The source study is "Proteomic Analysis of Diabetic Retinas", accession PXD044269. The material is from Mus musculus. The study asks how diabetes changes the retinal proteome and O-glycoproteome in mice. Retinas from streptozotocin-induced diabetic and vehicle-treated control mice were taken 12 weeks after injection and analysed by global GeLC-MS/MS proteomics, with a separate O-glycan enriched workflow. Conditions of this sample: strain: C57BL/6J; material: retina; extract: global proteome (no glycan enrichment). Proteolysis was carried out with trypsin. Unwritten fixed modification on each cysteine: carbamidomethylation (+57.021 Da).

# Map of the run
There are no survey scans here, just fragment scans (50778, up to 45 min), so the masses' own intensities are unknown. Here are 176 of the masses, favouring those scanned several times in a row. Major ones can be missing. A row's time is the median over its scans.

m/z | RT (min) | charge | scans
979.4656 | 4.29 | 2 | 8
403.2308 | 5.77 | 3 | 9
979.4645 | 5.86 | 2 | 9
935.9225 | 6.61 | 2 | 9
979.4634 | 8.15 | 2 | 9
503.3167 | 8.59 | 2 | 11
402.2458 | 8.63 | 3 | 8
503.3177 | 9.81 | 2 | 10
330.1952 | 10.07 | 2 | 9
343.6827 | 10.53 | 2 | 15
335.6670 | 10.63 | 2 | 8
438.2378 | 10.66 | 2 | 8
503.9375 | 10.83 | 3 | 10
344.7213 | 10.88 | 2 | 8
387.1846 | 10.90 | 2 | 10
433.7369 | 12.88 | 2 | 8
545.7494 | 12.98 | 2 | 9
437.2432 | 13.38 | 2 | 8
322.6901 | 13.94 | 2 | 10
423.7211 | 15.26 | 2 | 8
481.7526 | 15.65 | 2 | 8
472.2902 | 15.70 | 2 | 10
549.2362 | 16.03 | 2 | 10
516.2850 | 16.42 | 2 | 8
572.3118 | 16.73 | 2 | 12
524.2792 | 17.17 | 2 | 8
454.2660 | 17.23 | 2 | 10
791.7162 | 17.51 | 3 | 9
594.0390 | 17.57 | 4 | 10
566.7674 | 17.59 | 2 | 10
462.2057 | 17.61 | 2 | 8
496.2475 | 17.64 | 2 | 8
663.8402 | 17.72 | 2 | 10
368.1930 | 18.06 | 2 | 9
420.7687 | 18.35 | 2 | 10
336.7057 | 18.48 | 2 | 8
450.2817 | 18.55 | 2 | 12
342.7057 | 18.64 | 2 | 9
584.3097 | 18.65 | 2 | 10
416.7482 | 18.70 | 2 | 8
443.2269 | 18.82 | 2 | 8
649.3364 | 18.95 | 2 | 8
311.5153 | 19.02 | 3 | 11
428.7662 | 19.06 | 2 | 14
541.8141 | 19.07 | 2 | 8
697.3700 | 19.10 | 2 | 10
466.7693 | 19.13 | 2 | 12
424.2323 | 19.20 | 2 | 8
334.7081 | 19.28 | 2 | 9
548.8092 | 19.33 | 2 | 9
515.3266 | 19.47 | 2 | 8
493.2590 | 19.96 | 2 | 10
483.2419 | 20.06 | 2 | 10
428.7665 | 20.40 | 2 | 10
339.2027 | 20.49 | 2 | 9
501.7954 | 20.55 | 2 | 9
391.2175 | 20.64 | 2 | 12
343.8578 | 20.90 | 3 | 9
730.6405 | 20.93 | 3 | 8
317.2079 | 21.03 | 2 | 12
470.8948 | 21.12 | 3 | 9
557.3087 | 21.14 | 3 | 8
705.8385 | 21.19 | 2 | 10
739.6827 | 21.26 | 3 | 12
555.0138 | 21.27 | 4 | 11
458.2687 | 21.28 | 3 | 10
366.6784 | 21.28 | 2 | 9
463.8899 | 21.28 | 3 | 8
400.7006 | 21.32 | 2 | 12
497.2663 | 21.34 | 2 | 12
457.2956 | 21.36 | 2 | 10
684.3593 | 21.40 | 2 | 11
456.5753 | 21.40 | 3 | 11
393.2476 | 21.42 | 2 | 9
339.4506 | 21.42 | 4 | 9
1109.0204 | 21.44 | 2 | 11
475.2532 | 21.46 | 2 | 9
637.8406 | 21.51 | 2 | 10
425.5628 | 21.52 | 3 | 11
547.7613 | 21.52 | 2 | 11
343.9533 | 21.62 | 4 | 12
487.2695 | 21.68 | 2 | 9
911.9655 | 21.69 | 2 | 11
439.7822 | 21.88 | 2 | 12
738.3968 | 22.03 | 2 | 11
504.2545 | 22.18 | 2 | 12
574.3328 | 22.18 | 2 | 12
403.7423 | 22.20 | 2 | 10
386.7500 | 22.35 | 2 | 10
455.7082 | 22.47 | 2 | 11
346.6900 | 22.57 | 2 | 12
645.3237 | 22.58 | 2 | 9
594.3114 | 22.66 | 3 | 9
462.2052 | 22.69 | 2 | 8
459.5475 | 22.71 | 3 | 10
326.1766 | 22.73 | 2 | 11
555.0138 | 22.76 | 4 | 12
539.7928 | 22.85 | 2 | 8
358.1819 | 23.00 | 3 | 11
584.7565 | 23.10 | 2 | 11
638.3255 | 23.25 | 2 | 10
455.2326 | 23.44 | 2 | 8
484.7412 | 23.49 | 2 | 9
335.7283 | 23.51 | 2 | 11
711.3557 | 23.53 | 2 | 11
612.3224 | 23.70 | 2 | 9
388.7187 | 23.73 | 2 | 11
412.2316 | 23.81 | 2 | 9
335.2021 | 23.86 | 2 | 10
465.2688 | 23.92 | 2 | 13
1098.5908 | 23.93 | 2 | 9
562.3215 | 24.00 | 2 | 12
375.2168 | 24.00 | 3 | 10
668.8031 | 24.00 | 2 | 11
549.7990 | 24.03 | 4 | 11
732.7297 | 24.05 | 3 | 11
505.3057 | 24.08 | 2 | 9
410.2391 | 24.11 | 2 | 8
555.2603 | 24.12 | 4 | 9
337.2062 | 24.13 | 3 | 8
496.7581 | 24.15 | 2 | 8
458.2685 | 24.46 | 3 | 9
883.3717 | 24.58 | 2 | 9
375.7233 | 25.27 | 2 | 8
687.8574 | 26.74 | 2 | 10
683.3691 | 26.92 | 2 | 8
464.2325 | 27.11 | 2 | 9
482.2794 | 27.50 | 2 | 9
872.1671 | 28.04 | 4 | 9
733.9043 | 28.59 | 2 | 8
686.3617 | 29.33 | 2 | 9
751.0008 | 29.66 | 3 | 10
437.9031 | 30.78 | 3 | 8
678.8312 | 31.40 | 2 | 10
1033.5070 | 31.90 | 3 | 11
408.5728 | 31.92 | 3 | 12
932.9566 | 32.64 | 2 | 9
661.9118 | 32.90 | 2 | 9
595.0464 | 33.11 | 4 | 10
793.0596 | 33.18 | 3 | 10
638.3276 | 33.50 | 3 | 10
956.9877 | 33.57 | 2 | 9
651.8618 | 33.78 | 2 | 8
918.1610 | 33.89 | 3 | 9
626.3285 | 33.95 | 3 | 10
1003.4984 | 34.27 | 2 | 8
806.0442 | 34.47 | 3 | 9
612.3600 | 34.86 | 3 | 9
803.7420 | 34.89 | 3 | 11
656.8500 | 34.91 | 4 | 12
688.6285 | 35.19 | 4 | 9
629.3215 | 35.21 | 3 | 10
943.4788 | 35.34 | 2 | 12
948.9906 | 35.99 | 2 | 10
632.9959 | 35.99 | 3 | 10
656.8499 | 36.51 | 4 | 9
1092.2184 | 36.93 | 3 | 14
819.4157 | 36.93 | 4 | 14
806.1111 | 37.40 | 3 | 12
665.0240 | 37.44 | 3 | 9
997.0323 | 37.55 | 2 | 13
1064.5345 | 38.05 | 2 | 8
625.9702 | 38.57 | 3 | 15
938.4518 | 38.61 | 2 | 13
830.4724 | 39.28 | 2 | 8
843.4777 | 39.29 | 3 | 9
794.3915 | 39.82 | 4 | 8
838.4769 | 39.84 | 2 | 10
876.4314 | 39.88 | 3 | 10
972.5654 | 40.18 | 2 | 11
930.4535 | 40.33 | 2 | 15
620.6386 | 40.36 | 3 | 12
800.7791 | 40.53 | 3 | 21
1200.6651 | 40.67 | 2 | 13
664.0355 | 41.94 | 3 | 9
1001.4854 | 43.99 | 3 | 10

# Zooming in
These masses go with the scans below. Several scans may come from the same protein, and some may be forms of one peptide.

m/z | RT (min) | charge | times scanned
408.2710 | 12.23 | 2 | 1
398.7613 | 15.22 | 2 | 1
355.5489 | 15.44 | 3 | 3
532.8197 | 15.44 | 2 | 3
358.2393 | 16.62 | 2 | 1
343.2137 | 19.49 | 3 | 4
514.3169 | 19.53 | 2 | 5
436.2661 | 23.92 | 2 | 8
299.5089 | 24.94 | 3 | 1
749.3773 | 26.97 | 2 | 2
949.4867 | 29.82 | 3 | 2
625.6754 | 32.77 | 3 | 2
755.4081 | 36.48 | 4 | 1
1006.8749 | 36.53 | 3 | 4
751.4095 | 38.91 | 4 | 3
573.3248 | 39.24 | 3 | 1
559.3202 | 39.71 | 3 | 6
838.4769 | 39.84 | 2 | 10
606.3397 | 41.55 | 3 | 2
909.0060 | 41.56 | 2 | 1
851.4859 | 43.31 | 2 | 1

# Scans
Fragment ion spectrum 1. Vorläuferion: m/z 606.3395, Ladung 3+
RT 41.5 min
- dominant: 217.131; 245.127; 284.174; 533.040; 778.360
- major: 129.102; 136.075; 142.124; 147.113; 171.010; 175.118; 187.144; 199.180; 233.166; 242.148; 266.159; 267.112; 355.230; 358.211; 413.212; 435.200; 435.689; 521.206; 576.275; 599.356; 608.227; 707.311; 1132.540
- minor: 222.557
Ions assigned: 147.113 = y1 +K, 284.174 = y2 +H, 413.212 = y3 +E, 576.275 = y4 +Y, 707.311 = y5 +M, 778.360 = y6 +A, 129.102 = y1-H2O, 266.159 = y2-H2O, 187.144 = a2, 242.148 = LGA internal, 358.211 = PFI internal, 599.356 = PFILGA internal, 136.075 = imm(Y)
Top candidate: LTPFILGALIAMYEHK
Est. probability: 90%
Other contenders: none

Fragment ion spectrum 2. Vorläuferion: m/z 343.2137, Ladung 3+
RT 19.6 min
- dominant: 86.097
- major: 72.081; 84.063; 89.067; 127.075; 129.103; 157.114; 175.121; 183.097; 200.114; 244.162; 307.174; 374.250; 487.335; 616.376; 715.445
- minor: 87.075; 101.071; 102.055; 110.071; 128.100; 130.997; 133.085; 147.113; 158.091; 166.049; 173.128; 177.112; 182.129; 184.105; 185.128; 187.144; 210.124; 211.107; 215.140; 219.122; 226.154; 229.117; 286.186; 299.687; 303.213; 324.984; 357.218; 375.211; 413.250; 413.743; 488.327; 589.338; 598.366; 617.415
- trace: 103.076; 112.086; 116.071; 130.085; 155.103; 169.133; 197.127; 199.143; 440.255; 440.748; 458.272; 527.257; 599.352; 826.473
Ions assigned: 175.121 = y1 +R, 303.213 = y2 +K, 374.250 = y3 +A, 487.335 = y4 +L, 616.376 = y5 +E, 715.445 = y6 +V, 185.128 = b2 +LA, 158.091 = y1-NH3, 286.186 = y2-NH3, 598.366 = y5-H2O, 599.352 = y5-NH3, 299.687 = y5-H2O 2+, 826.473 = y7-NH3, 413.250 = y7-H2O 2+, 413.743 = y7-NH3 2+, 211.107 = VE-H2O internal, 229.117 = VE internal, 72.081 = imm(V), 86.097 = imm(L/I), 101.071 = imm(Q), 102.055 = imm(E), 112.086 = imm(R-NH3)
Top candidate: LAQVELAKR
Est. probability: 99%
Other contenders: none

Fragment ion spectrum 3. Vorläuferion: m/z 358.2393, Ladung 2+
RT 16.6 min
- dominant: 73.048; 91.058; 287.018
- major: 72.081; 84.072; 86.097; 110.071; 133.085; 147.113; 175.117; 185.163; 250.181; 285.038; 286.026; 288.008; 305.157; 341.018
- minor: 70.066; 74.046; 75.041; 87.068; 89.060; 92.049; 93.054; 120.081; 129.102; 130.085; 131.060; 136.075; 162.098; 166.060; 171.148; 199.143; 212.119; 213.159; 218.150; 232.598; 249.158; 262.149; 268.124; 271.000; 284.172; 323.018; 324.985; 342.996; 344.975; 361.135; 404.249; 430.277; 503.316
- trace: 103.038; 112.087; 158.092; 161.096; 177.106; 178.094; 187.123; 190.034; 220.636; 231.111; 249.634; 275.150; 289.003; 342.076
Ions assigned: 147.113 = y1 +K, 218.150 = y2 +A, 404.249 = y4 +VS, 503.316 = y5 +V, 213.159 = b2 +VL, 129.102 = y1-H2O, 130.085 = y1-NH3, 185.163 = a2, 72.081 = imm(V), 86.097 = imm(L/I)
Top candidate: VLVVSAK
Est. probability: 25%
Other contenders: LVVSGIK - 5%; other - 70%

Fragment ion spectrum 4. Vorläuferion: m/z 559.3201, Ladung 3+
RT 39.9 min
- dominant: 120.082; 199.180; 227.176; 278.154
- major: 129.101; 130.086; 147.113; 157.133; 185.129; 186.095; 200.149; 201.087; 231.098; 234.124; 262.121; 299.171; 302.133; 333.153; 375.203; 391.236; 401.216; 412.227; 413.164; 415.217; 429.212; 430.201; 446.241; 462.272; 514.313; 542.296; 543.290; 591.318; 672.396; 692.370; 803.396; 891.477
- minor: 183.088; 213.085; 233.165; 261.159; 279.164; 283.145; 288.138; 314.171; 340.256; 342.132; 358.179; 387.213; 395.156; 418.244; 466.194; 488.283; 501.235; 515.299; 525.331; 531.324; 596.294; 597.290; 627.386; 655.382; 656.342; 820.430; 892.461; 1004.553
Ions assigned: 147.113 = y1 +K, 278.154 = y2 +M, 391.236 = y3 +L, 462.272 = y4 +A, 591.318 = y5 +E, 692.370 = y6 +T, 820.430 = y7 +Q, 891.477 = y8 +A, 446.241 = y8 2+, 1004.553 = y9 +L, 227.176 = b2 +IL, 340.256 = b3 +L, 525.331 = b5 +AN, 672.396 = b6 +F, 129.101 = y1-H2O, 130.086 = y1-NH3, 803.396 = y7-NH3, 655.382 = b6-NH3, 199.180 = a2, 157.133 = LA-CO internal, 185.129 = LA internal, 201.087 = EA internal, 231.098 = TE internal, 233.165 = FL-CO internal, 234.124 = NF-CO internal, 261.159 = FL internal, 262.121 = NF internal, 299.171 = LAN internal, 302.133 = TEA internal, 314.171 = EAL internal, 333.153 = ANF internal, 375.203 = NFL internal, 415.217 = TEAL internal, 120.082 = imm(F)
Top candidate: ILLANFLAQTEALMK
Est. probability: 99%
Other contenders: none

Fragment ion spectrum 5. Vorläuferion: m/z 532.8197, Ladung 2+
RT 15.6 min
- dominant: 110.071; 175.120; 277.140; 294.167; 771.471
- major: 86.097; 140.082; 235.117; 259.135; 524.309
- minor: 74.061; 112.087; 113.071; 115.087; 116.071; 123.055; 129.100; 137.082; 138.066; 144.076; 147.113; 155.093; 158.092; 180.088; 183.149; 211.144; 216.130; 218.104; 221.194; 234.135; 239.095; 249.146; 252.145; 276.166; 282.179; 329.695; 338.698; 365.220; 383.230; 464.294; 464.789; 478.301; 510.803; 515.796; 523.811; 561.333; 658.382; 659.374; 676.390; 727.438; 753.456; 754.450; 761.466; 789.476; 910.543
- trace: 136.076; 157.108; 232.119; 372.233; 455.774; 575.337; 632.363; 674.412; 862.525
Ions assigned: 175.120 = y1 +R, 276.166 = y2 +T, 561.333 = y5 +ATI, 674.412 = y6 +L, 771.471 = y7 +P, 464.294 = y8 2+ +R, 294.167 = b2 +HR, 575.337 = b5 +PLA, 676.390 = b6 +T, 338.698 = b6 2+, 789.476 = b7 +I, 157.108 = y1-H2O, 158.092 = y1-NH3, 259.135 = y2-NH3, 753.456 = y7-H2O, 754.450 = y7-NH3, 910.543 = y8-NH3, 455.774 = y8-NH3 2+, 277.140 = b2-NH3, 658.382 = b6-H2O, 659.374 = b6-NH3, 329.695 = b6-H2O 2+, 523.811 = prec-H2O 2+, 524.309 = prec-NH3 2+, 183.149 = PL-CO internal, 211.144 = PL internal, 282.179 = PLA internal, 383.230 = PLAT internal, 74.061 = imm(T), 86.097 = imm(L/I), 110.071 = imm(H), 112.087 = imm(R-NH3)
Top candidate: HRPLATITR
Est. probability: 99%
Other contenders: none

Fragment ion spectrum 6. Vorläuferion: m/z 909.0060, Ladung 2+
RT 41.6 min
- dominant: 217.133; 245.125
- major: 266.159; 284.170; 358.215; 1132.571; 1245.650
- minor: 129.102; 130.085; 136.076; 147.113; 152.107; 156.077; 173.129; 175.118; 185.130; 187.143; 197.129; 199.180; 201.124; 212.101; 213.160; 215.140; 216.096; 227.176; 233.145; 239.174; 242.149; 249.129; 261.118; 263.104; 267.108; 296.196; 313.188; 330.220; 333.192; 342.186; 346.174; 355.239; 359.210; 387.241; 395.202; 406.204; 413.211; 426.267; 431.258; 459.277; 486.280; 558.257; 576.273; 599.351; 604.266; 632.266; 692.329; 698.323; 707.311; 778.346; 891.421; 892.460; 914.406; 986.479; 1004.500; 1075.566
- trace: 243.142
The same neutral mass as scan 1, at another charge and at about the same time. The peaks in common include scan 1's y1, y2, y3, y4, y5 and y6.
Ions assigned: 147.113 = y1 +K, 284.170 = y2 +H, 413.211 = y3 +E, 576.273 = y4 +Y, 707.311 = y5 +M, 778.346 = y6 +A, 891.421 = y7 +I, 1004.500 = y8 +L, 1075.566 = y9 +A, 1132.571 = y10 +G, 1245.650 = y11 +L, 215.140 = b2 +LT, 129.102 = y1-H2O, 130.085 = y1-NH3, 266.159 = y2-H2O, 395.202 = y3-H2O, 558.257 = y4-H2O, 197.129 = b2-H2O, 187.143 = a2, 242.149 = LGA internal, 346.174 = TPF internal, 599.351 = PFILGA internal, 136.076 = imm(Y)
Top candidate: LTPFILGALIAMYEHK
Est. probability: 99%
Other contenders: none

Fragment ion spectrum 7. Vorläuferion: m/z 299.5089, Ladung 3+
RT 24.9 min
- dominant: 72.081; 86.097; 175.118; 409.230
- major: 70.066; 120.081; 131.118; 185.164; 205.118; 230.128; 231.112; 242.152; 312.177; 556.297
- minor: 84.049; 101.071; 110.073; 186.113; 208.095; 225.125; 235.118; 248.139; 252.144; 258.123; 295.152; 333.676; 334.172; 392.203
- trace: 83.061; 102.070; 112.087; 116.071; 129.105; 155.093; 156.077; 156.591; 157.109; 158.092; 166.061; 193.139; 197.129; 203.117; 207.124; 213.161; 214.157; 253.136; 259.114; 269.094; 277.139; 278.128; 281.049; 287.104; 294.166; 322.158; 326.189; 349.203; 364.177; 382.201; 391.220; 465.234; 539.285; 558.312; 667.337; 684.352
Ions assigned: 175.118 = y1 +R, 312.177 = y2 +H, 156.591 = y2 2+, 409.230 = y3 +P, 205.118 = y3 2+, 556.297 = y4 +F, 684.352 = y5 +Q, 213.161 = b2 +VL, 157.109 = y1-H2O, 158.092 = y1-NH3, 294.166 = y2-H2O, 295.152 = y2-NH3, 391.220 = y3-H2O, 392.203 = y3-NH3, 334.172 = y5-NH3 2+, 185.164 = a2, 207.124 = PH-CO internal, 235.118 = PH internal, 242.152 = LQ internal, 70.066 = imm(P), 72.081 = imm(V), 86.097 = imm(L/I), 101.071 = imm(Q), 110.073 = imm(H), 112.087 = imm(R-NH3), 120.081 = imm(F)
Top candidate: VLQFPHR
Est. probability: 99%
Other contenders: none

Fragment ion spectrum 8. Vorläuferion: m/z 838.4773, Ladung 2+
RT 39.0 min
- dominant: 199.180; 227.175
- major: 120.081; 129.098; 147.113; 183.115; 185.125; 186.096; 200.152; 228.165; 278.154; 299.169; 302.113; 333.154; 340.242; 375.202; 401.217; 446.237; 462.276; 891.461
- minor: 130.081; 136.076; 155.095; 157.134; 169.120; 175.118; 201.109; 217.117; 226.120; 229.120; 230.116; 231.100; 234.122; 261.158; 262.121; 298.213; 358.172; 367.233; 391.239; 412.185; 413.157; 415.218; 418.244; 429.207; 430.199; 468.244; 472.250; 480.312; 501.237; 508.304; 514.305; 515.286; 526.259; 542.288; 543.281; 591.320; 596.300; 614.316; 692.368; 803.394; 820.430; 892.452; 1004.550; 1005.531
The same neutral mass as scan 4, at another charge. Recurring here: that scan's y3, y4, y5, y6, y7, y8, y8 2+ and y9.
Ions assigned: 147.113 = y1 +K, 278.154 = y2 +M, 391.239 = y3 +L, 462.276 = y4 +A, 591.320 = y5 +E, 692.368 = y6 +T, 820.430 = y7 +Q, 891.461 = y8 +A, 446.237 = y8 2+, 1004.550 = y9 +L, 227.175 = b2 +IL, 803.394 = y7-NH3, 199.180 = a2, 230.116 = QT internal, 231.100 = TE internal, 262.121 = NF internal, 298.213 = LLA internal, 333.154 = ANF internal, 375.202 = NFL internal, 415.218 = TEAL internal, 120.081 = imm(F)
Top candidate: ILLANFLAQTEALMK
Est. probability: 99%
Other contenders: none

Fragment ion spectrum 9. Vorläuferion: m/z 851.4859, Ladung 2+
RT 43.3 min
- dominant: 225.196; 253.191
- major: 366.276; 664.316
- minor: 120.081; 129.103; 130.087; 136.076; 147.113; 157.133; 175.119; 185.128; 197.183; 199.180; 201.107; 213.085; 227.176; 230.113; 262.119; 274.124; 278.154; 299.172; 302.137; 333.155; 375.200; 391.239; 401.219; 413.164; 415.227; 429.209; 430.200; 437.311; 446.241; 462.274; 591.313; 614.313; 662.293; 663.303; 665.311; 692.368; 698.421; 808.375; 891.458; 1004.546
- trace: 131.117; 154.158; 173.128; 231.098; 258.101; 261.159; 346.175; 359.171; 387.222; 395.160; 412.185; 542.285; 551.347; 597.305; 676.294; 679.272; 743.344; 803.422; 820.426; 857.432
Against scan 8, this peptide measures about 26.02 Da heavier. The peaks in common include scan 8's y3, y4, y5, y6, y7, y8, y8 2+ and y9. Moved by the same mass: that scan's b2 to 253.191.
Ions assigned: 147.113 = y1 +K, 278.154 = y2 +M, 391.239 = y3 +L, 462.274 = y4 +A, 591.313 = y5 +E, 692.368 = y6 +T, 820.426 = y7 +Q, 891.458 = y8 +A, 446.241 = y8 2+, 1004.546 = y9 +L, 253.191 = b2 +(+26)-IL, 366.276 = b3 +L, 437.311 = b4 +A, 551.347 = b5 +N, 698.421 = b6 +F, 129.103 = y1-H2O, 130.087 = y1-NH3, 225.196 = a2, 157.133 = LA-CO internal, 185.128 = LA internal, 199.180 = LL-CO internal, 227.176 = LL internal, 230.113 = QT internal, 231.098 = TE internal, 261.159 = FL internal, 262.119 = NF internal, 299.172 = LAN internal, 302.137 = TEA internal, 333.155 = ANF internal, 375.200 = NFL internal, 120.081 = imm(F)
Top candidate: (+26)-ILLANFLAQTEALMK
Est. probability: 90%
Other contenders: none

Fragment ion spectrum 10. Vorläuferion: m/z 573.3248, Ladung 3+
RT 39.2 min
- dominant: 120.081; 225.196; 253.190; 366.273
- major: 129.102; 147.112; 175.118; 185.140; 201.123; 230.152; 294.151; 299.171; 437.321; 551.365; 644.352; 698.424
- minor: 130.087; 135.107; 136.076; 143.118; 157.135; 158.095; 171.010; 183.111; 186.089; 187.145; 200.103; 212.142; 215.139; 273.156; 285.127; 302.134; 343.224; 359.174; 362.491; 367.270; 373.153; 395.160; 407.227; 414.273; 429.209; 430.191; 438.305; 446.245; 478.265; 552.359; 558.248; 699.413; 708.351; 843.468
Compared with scan 9, the neutral mass is about 16.00 Da heavier. Shared peaks include scan 9's b2, b3, b6 and y1. Moved by the same mass: that scan's y2 to 294.151, y3 to 407.227, y4 to 478.265, y6 to 708.351.
Ions assigned: 147.112 = y1 +K, 294.151 = y2 +M(ox), 407.227 = y3 +L, 478.265 = y4 +A, 708.351 = y6 +TE, 253.190 = b2 +(+26)-IL, 366.273 = b3 +L, 551.365 = b5 +AN, 698.424 = b6 +F, 129.102 = y1-H2O, 130.087 = y1-NH3, 225.196 = a2, 200.103 = AQ internal, 299.171 = LAN internal, 302.134 = TEA internal, 430.191 = AQTE internal, 120.081 = imm(F)
Top candidate: (+26)-ILLANFLAQTEALM(ox)K
Est. probability: 90%
Other contenders: none

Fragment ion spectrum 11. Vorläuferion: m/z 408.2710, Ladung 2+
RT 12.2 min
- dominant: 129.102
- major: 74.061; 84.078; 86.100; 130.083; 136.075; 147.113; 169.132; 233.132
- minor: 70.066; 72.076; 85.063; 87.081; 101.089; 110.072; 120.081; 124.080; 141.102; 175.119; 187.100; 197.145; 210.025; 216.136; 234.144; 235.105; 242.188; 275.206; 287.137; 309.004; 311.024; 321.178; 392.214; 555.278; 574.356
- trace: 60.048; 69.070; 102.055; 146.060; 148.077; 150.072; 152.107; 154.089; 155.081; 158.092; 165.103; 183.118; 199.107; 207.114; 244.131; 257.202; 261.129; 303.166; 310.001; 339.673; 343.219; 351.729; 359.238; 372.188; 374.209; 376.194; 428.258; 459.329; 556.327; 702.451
Ions assigned: 147.113 = y1 +K, 275.206 = y2 +K, 459.329 = y4 +AL, 574.356 = y5 +D, 702.451 = y6 +K, 351.729 = y6 2+, 242.188 = b2 +IK, 129.102 = y1-H2O, 343.219 = y6-NH3 2+
Top candidate: IKDALKK
Est. probability: 90%
Other contenders: none

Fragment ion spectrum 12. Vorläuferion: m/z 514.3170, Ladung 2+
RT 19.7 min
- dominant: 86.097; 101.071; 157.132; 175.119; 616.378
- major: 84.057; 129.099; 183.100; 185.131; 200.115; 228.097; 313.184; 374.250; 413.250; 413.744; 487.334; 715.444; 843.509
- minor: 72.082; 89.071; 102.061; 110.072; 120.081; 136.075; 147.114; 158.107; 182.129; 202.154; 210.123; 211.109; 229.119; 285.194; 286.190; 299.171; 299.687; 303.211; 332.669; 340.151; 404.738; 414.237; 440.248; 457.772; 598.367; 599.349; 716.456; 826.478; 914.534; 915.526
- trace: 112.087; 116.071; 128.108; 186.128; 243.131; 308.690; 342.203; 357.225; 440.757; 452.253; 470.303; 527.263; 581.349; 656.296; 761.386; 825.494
Same neutral mass as scan 2, at another charge and at about the same time. Shared peaks include scan 2's b2, y1, y2, y3, y4, y5 and y6.
Ions assigned: 175.119 = y1 +R, 303.211 = y2 +K, 374.250 = y3 +A, 487.334 = y4 +L, 616.378 = y5 +E, 308.690 = y5 2+, 715.444 = y6 +V, 843.509 = y7 +Q, 914.534 = y8 +A, 457.772 = y8 2+, 185.131 = b2 +LA, 313.184 = b3 +Q, 286.190 = y2-NH3, 357.225 = y3-NH3, 470.303 = y4-NH3, 598.367 = y5-H2O, 599.349 = y5-NH3, 299.687 = y5-H2O 2+, 825.494 = y7-H2O, 826.478 = y7-NH3, 413.250 = y7-H2O 2+, 413.744 = y7-NH3 2+, 157.132 = a2, 285.194 = a3, 211.109 = VE-H2O internal, 229.119 = VE internal, 243.131 = EL internal, 299.171 = AQV internal, 342.203 = VEL internal, 72.082 = imm(V), 86.097 = imm(L/I), 101.071 = imm(Q), 112.087 = imm(R-NH3)
Top candidate: LAQVELAKR
Est. probability: 99%
Other contenders: none

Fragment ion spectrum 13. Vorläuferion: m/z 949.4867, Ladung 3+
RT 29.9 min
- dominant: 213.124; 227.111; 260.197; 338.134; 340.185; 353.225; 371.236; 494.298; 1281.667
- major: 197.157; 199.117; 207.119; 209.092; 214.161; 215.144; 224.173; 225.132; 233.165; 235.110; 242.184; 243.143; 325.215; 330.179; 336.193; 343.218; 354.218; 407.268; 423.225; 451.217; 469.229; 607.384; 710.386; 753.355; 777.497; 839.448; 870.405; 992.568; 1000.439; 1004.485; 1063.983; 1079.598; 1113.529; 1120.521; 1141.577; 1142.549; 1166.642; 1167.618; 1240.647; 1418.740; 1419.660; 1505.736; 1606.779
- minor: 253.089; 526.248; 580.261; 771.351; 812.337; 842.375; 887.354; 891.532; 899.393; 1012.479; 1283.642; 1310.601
Ions assigned: 260.197 = y2 +IK, 407.268 = y3 +F, 494.298 = y4 +S, 607.384 = y5 +I, 777.497 = y7 +GL, 891.532 = y8 +N, 992.568 = y9 +T, 1079.598 = y10 +S, 1166.642 = y11 +S, 1281.667 = y12 +D, 1418.740 = y13 +H, 1505.736 = y14 +S, 1606.779 = y15 +T, 1004.485 = y20 2+, 242.184 = b2 +KI, 371.236 = b3 +E, 839.448 = b7, 1141.577 = b11, 1240.647 = b12 +V, 1063.983 = b21 2+, 1120.521 = b22 2+ +L, 224.173 = b2-H2O, 353.225 = b3-H2O, 235.110 = SF internal, 340.185 = IEP internal, 469.229 = IEPE internal, 526.248 = PELEG internal
Top candidate: KIEPELEGSSAVTSHDSSTNGLISFIK
Est. probability: 99%
Other contenders: none

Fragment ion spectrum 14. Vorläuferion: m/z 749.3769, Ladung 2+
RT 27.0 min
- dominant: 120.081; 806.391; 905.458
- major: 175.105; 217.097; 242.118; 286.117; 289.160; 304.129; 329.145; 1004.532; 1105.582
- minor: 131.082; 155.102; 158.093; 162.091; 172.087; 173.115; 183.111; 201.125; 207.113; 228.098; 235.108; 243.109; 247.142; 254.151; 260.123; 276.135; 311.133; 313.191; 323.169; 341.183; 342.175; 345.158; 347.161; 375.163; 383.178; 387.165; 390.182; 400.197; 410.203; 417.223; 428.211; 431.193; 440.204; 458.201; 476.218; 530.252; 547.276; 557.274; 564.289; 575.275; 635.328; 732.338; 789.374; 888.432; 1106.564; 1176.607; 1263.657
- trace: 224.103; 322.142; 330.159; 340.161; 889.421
Ions assigned: 289.160 = y3 +GGR, 417.223 = y4 +Q, 564.289 = y5 +F, 635.328 = y6 +A, 806.391 = y8 +GN, 905.458 = y9 +V, 1004.532 = y10 +V, 1105.582 = y11 +T, 1176.607 = y12 +A, 1263.657 = y13 +S, 235.108 = b2 +FS, 322.142 = b3 +S, 158.093 = y1-NH3, 400.197 = y4-NH3, 732.338 = y7-NH3, 789.374 = y8-NH3, 888.432 = y9-NH3, 217.097 = b2-H2O, 304.129 = b3-H2O, 375.163 = b4-H2O, 476.218 = b5-H2O, 575.275 = b6-H2O, 207.113 = a2, 183.111 = TV-H2O internal, 201.125 = TV internal, 243.109 = GNA internal, 260.123 = SAT internal, 276.135 = FQ internal, 342.175 = VGNA internal, 120.081 = imm(F)
Top candidate: FSSATVVGNAFQGGR
Est. probability: 99%
Other contenders: none

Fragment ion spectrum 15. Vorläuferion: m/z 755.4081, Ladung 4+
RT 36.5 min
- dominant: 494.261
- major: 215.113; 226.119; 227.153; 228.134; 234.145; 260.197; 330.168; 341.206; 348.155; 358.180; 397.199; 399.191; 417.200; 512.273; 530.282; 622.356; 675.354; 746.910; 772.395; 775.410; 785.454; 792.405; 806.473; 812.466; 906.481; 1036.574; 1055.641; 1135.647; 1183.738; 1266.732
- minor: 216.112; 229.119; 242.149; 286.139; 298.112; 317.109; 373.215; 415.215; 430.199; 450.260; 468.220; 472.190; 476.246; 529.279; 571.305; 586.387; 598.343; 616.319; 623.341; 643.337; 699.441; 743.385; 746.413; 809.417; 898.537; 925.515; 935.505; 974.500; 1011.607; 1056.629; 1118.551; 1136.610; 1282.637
Ions assigned: 234.145 = y2 +SK, 494.261 = y4 +PY, 622.356 = y5 +K, 806.473 = y7 +AL, 935.505 = y8 +E, 1036.574 = y9 +T, 1135.647 = y10 +V, 746.910 = y13 2+ +PLM(ox), 775.410 = y14 2+ +G, 906.481 = y26 3+, 417.200 = b4, 530.282 = b5 +I, 476.246 = y4-H2O, 399.191 = b4-H2O, 512.273 = b5-H2O, 1136.610 = b12-H2O, 228.134 = GIG internal, 286.139 = DLG internal, 317.109 = GGSD internal, 330.168 = ITD internal, 348.155 = PYS internal, 358.180 = PLM(ox) internal
Top candidate: SITDIINIGIGGSDLGPLM(ox)VTEALKPYSK
Est. probability: 90%
Other contenders: none

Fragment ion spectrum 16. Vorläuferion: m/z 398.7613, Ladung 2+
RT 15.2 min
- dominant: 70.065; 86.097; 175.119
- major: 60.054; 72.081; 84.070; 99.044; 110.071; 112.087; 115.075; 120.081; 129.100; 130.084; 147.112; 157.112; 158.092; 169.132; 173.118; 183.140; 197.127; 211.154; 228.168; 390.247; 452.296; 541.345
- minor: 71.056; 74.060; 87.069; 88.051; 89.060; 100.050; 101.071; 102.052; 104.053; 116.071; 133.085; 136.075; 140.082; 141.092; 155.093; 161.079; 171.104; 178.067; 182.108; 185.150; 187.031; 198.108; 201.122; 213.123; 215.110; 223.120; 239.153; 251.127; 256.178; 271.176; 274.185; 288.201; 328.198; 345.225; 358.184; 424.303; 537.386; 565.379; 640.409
Ions assigned: 175.119 = y1 +R, 345.225 = y3 +LG, 541.345 = y5 +PV, 271.176 = y5 2+, 640.409 = y6 +V, 256.178 = b2 +RV, 452.296 = b4 +PV, 565.379 = b5 +L, 158.092 = y1-NH3, 215.110 = y2-NH3, 328.198 = y3-NH3, 239.153 = b2-NH3, 274.185 = b5-H2O 2+, 424.303 = a4, 537.386 = a5, 390.247 = prec-NH3 2+, 70.065 = imm(P), 72.081 = imm(V), 86.097 = imm(L/I), 112.087 = imm(R-NH3)
Top candidate: RVPVLGR
Est. probability: 99%
Other contenders: none

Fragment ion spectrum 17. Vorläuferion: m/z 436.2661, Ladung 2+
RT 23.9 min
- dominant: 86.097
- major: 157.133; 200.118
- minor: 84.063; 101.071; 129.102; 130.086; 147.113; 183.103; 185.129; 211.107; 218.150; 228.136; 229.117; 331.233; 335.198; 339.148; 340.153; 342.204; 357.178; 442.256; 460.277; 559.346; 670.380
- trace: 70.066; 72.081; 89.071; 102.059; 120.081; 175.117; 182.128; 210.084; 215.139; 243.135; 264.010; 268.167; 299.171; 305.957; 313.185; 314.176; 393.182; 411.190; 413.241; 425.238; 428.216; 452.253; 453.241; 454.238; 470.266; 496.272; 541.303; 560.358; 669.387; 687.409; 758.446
Compared with scan 2, the neutral mass is about 156.10 Da lighter. Recurring here: scan 2's b2. Shifted by that mass: that scan's y2 to 147.113 (y1 here), y3 to 218.150 (y2 here), y4 to 331.233 (y3 here), y5 to 460.277 (y4 here), y6 to 559.346 (y5 here).
Ions assigned: 147.113 = y1 +K, 218.150 = y2 +A, 331.233 = y3 +L, 460.277 = y4 +E, 559.346 = y5 +V, 687.409 = y6 +Q, 758.446 = y7 +A, 185.129 = b2 +LA, 313.185 = b3 +Q, 541.303 = b5 +VE, 129.102 = y1-H2O, 130.086 = y1-NH3, 669.387 = y6-H2O, 670.380 = y6-NH3, 335.198 = y6-H2O 2+, 157.133 = a2, 211.107 = VE-H2O internal, 215.139 = EL-CO internal, 228.136 = QV internal, 229.117 = VE internal, 243.135 = EL internal, 299.171 = AQV internal, 342.204 = VEL internal, 357.178 = QVE internal, 413.241 = VELA internal, 428.216 = AQVE internal, 72.081 = imm(V), 86.097 = imm(L/I), 101.071 = imm(Q)
Top candidate: LAQVELAK
Est. probability: 99%
Other contenders: none

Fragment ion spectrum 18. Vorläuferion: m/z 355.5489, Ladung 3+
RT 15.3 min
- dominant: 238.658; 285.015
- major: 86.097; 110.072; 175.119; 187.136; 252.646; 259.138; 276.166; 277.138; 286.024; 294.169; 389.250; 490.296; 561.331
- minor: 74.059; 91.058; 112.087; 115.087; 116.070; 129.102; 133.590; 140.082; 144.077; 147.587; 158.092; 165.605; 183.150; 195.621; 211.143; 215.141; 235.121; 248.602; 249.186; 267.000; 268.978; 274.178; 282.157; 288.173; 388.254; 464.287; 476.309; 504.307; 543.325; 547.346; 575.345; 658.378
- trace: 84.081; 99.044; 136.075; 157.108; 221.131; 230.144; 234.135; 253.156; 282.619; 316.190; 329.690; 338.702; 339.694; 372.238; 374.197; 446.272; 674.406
The same neutral mass as scan 5, at another charge and at about the same time. Shared peaks include that scan's b2, b5, b6 2+, y1, y2, y5 and y8 2+.
Ions assigned: 175.119 = y1 +R, 276.166 = y2 +T, 389.250 = y3 +I, 490.296 = y4 +T, 561.331 = y5 +A, 464.287 = y8 2+ +RPL, 294.169 = b2 +HR, 147.587 = b2 2+, 504.307 = b4 +PL, 575.345 = b5 +A, 288.173 = b5 2+, 338.702 = b6 2+ +T, 157.108 = y1-H2O, 158.092 = y1-NH3, 259.138 = y2-NH3, 543.325 = y5-H2O, 277.138 = b2-NH3, 374.197 = b3-NH3, 658.378 = b6-H2O, 329.690 = b6-H2O 2+, 476.309 = a4, 547.346 = a5, 183.150 = PL-CO internal, 211.143 = PL internal, 74.059 = imm(T), 86.097 = imm(L/I), 110.072 = imm(H), 112.087 = imm(R-NH3)
Top candidate: HRPLATITR
Est. probability: 99%
Other contenders: none

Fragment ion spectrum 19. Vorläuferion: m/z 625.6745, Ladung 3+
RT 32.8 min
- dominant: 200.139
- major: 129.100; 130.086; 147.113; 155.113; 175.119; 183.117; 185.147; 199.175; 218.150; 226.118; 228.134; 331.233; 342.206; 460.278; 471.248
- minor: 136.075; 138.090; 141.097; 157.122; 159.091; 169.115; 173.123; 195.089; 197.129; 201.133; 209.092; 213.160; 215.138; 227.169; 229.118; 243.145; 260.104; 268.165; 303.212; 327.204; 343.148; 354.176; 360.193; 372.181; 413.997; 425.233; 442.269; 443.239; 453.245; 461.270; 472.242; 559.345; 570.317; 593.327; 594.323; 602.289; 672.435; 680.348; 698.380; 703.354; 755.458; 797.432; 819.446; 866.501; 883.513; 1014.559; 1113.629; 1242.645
Ions assigned: 147.113 = y1 +K, 218.150 = y2 +A, 331.233 = y3 +L, 460.278 = y4 +E, 559.345 = y5 +V, 672.435 = y6 +L, 228.134 = b2 +NL, 327.204 = b3 +V, 698.380 = b6 +NKE, 602.289 = b10 2+, 130.086 = y1-NH3, 442.269 = y4-H2O, 1014.559 = y9-CH4SO, 1113.629 = y10-CH4SO, 200.139 = a2
Top candidate: NLVNKEVM(ox)QMLVELAK
Est. probability: 55%
Other contenders: NLVNKEVMQM(ox)LVELAK - 45%

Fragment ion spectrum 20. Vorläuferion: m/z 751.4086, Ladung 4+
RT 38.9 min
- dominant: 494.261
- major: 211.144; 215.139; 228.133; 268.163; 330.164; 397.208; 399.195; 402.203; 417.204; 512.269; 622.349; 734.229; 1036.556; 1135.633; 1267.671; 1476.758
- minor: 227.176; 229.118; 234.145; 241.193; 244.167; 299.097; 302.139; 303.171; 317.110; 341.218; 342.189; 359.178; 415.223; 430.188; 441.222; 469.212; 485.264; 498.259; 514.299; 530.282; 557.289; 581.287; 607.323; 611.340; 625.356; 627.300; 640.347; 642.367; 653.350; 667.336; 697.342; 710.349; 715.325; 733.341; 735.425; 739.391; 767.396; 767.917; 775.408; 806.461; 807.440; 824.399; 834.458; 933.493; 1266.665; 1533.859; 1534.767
Compared with scan 15, this peptide measures about 16.00 Da lighter. Recurring here: scan 15's b4, b5, y2, y4, y5, y7, y9 and y10.
Ions assigned: 234.145 = y2 +SK, 397.208 = y3 +Y, 494.261 = y4 +P, 622.349 = y5 +K, 806.461 = y7 +AL, 1036.556 = y9 +TE, 1135.633 = y10 +V, 1266.665 = y11 +M, 1533.859 = y14 +GPL, 417.204 = b4, 530.282 = b5 +I, 303.171 = y5-NH3 2+, 399.195 = b4-H2O, 512.269 = b5-H2O, 625.356 = b6-H2O, 739.391 = b7-H2O, 228.133 = GIG internal, 268.163 = LGP internal, 317.110 = GGSD internal, 330.164 = ITD internal, 341.218 = IIN internal, 1267.671 = y11 isotope
Top candidate: SITDIINIGIGGSDLGPLMVTEALKPYSK
Est. probability: 90%
Other contenders: none

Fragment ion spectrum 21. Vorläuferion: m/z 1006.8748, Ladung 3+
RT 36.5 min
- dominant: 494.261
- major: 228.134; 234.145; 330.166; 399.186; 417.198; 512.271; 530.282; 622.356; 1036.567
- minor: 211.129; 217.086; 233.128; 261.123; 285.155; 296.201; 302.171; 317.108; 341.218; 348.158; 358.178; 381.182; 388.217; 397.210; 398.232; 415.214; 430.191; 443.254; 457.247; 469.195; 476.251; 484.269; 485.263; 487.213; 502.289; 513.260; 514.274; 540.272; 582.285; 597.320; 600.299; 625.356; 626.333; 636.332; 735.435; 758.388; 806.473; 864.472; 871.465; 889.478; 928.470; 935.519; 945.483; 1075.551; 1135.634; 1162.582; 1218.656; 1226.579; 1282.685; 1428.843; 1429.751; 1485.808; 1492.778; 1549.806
Same neutral mass as scan 15, at another charge and at about the same time. Shared peaks include that scan's b5, y2, y4, y5, y7, y8, y9 and y10.
Ions assigned: 234.145 = y2 +SK, 397.210 = y3 +Y, 494.261 = y4 +P, 622.356 = y5 +K, 735.435 = y6 +L, 806.473 = y7 +A, 935.519 = y8 +E, 1036.567 = y9 +T, 1135.634 = y10 +V, 889.478 = y16 2+, 302.171 = b3 +SIT, 417.198 = b4 +D, 530.282 = b5 +I, 476.251 = y4-H2O, 399.186 = b4-H2O, 512.271 = b5-H2O, 625.356 = b6-H2O, 502.289 = a5, 228.134 = IN internal, 233.128 = PY-CO internal, 261.123 = PY internal, 285.155 = NIG internal, 317.108 = GGSD internal, 330.166 = ITD internal, 341.218 = IIN internal, 348.158 = M(ox)VT internal, 358.178 = PLM(ox) internal, 457.247 = PLM(ox)V internal
Top candidate: SITDIINIGIGGSDLGPLM(ox)VTEALKPYSK
Est. probability: 99%
Other contenders: none
Further peaks fit a co-eluting peptide: YRLPSNVDQSALSCSLSADGM(ox)LTFSGPK (3+), giving 388.217 = y4, 636.332 = y6, 945.483 = b8, 1226.579 = y12

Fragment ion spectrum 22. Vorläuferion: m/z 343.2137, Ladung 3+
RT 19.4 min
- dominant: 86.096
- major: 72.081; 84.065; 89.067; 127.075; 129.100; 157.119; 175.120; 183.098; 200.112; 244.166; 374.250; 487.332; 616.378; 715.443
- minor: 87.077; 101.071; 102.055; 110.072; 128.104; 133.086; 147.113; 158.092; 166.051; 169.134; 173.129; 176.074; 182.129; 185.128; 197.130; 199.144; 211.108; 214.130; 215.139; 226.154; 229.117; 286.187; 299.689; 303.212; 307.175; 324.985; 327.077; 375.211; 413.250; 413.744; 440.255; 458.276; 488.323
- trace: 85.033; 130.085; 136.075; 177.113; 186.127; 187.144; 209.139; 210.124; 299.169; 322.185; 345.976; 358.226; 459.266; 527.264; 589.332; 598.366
The same precursor as scan 2 and at about the same time. The peaks in common include scan 2's b2, y1, y2, y3, y4, y5 and y6.
Ions assigned: 175.120 = y1 +R, 303.212 = y2 +K, 374.250 = y3 +A, 487.332 = y4 +L, 244.166 = y4 2+, 616.378 = y5 +E, 715.443 = y6 +V, 358.226 = y6 2+, 185.128 = b2 +LA, 158.092 = y1-NH3, 286.187 = y2-NH3, 598.366 = y5-H2O, 299.689 = y5-H2O 2+, 413.250 = y7-H2O 2+, 413.744 = y7-NH3 2+, 211.108 = VE-H2O internal, 229.117 = VE internal, 299.169 = AQV internal, 72.081 = imm(V), 86.096 = imm(L/I), 101.071 = imm(Q), 102.055 = imm(E)
Top candidate: LAQVELAKR
Est. probability: 99%
Other contenders: none

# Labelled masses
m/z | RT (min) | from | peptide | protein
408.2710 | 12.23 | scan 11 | IKDALKK | Cars1 (or a close relative)
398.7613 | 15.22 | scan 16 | RVPVLGR | Lars1
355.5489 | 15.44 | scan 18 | HRPLATITR | Grifin
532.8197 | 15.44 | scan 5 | HRPLATITR | Grifin
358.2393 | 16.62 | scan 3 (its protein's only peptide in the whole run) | VLVVSAK (only a guess) | Bola2, if the peptide is right (rests on one peptide)
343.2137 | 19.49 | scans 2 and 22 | LAQVELAKR | Grifin
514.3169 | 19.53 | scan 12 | LAQVELAKR | Grifin
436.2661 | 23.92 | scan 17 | LAQVELAK | Grifin
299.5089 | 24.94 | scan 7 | VLQFPHR | Grifin
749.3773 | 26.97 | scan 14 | FSSATVVGNAFQGGR | Grifin
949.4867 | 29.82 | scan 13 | KIEPELEGSSAVTSHDSSTNGLISFIK | Gpi
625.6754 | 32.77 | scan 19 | NLVNKEVM(ox)QMLVELAK (site uncertain) | Gpi
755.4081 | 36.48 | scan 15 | SITDIINIGIGGSDLGPLM(ox)VTEALKPYSK | Gpi
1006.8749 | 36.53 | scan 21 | SITDIINIGIGGSDLGPLM(ox)VTEALKPYSK | Gpi
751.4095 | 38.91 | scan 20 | SITDIINIGIGGSDLGPLMVTEALKPYSK | Gpi
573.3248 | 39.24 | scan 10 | (+26)-ILLANFLAQTEALM(ox)K | Gpi
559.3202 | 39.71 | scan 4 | ILLANFLAQTEALMK | Gpi
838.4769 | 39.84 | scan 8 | ILLANFLAQTEALMK | Gpi
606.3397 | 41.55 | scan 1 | LTPFILGALIAMYEHK | Gpi
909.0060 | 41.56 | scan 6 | LTPFILGALIAMYEHK | Gpi
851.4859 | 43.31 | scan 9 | (+26)-ILLANFLAQTEALMK | Gpi

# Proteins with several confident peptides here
- Scans 1, 4, 6, 8, 9, 10, 13, 15, 19, 20 and 21: 5 peptides of Glucose-6-phosphate isomerase (Gpi, P06745). These scans cover residues 58-73, 148-176, 424-438, 482-497 and 524-550 of its 558 residues.
- Scans 2, 5, 7, 12, 14, 17, 18 and 22: 5 peptides of Grifin (Grifin, Q9D1U0). These scans cover residues 51-65, 103-118 and 127-135 of its 144 residues.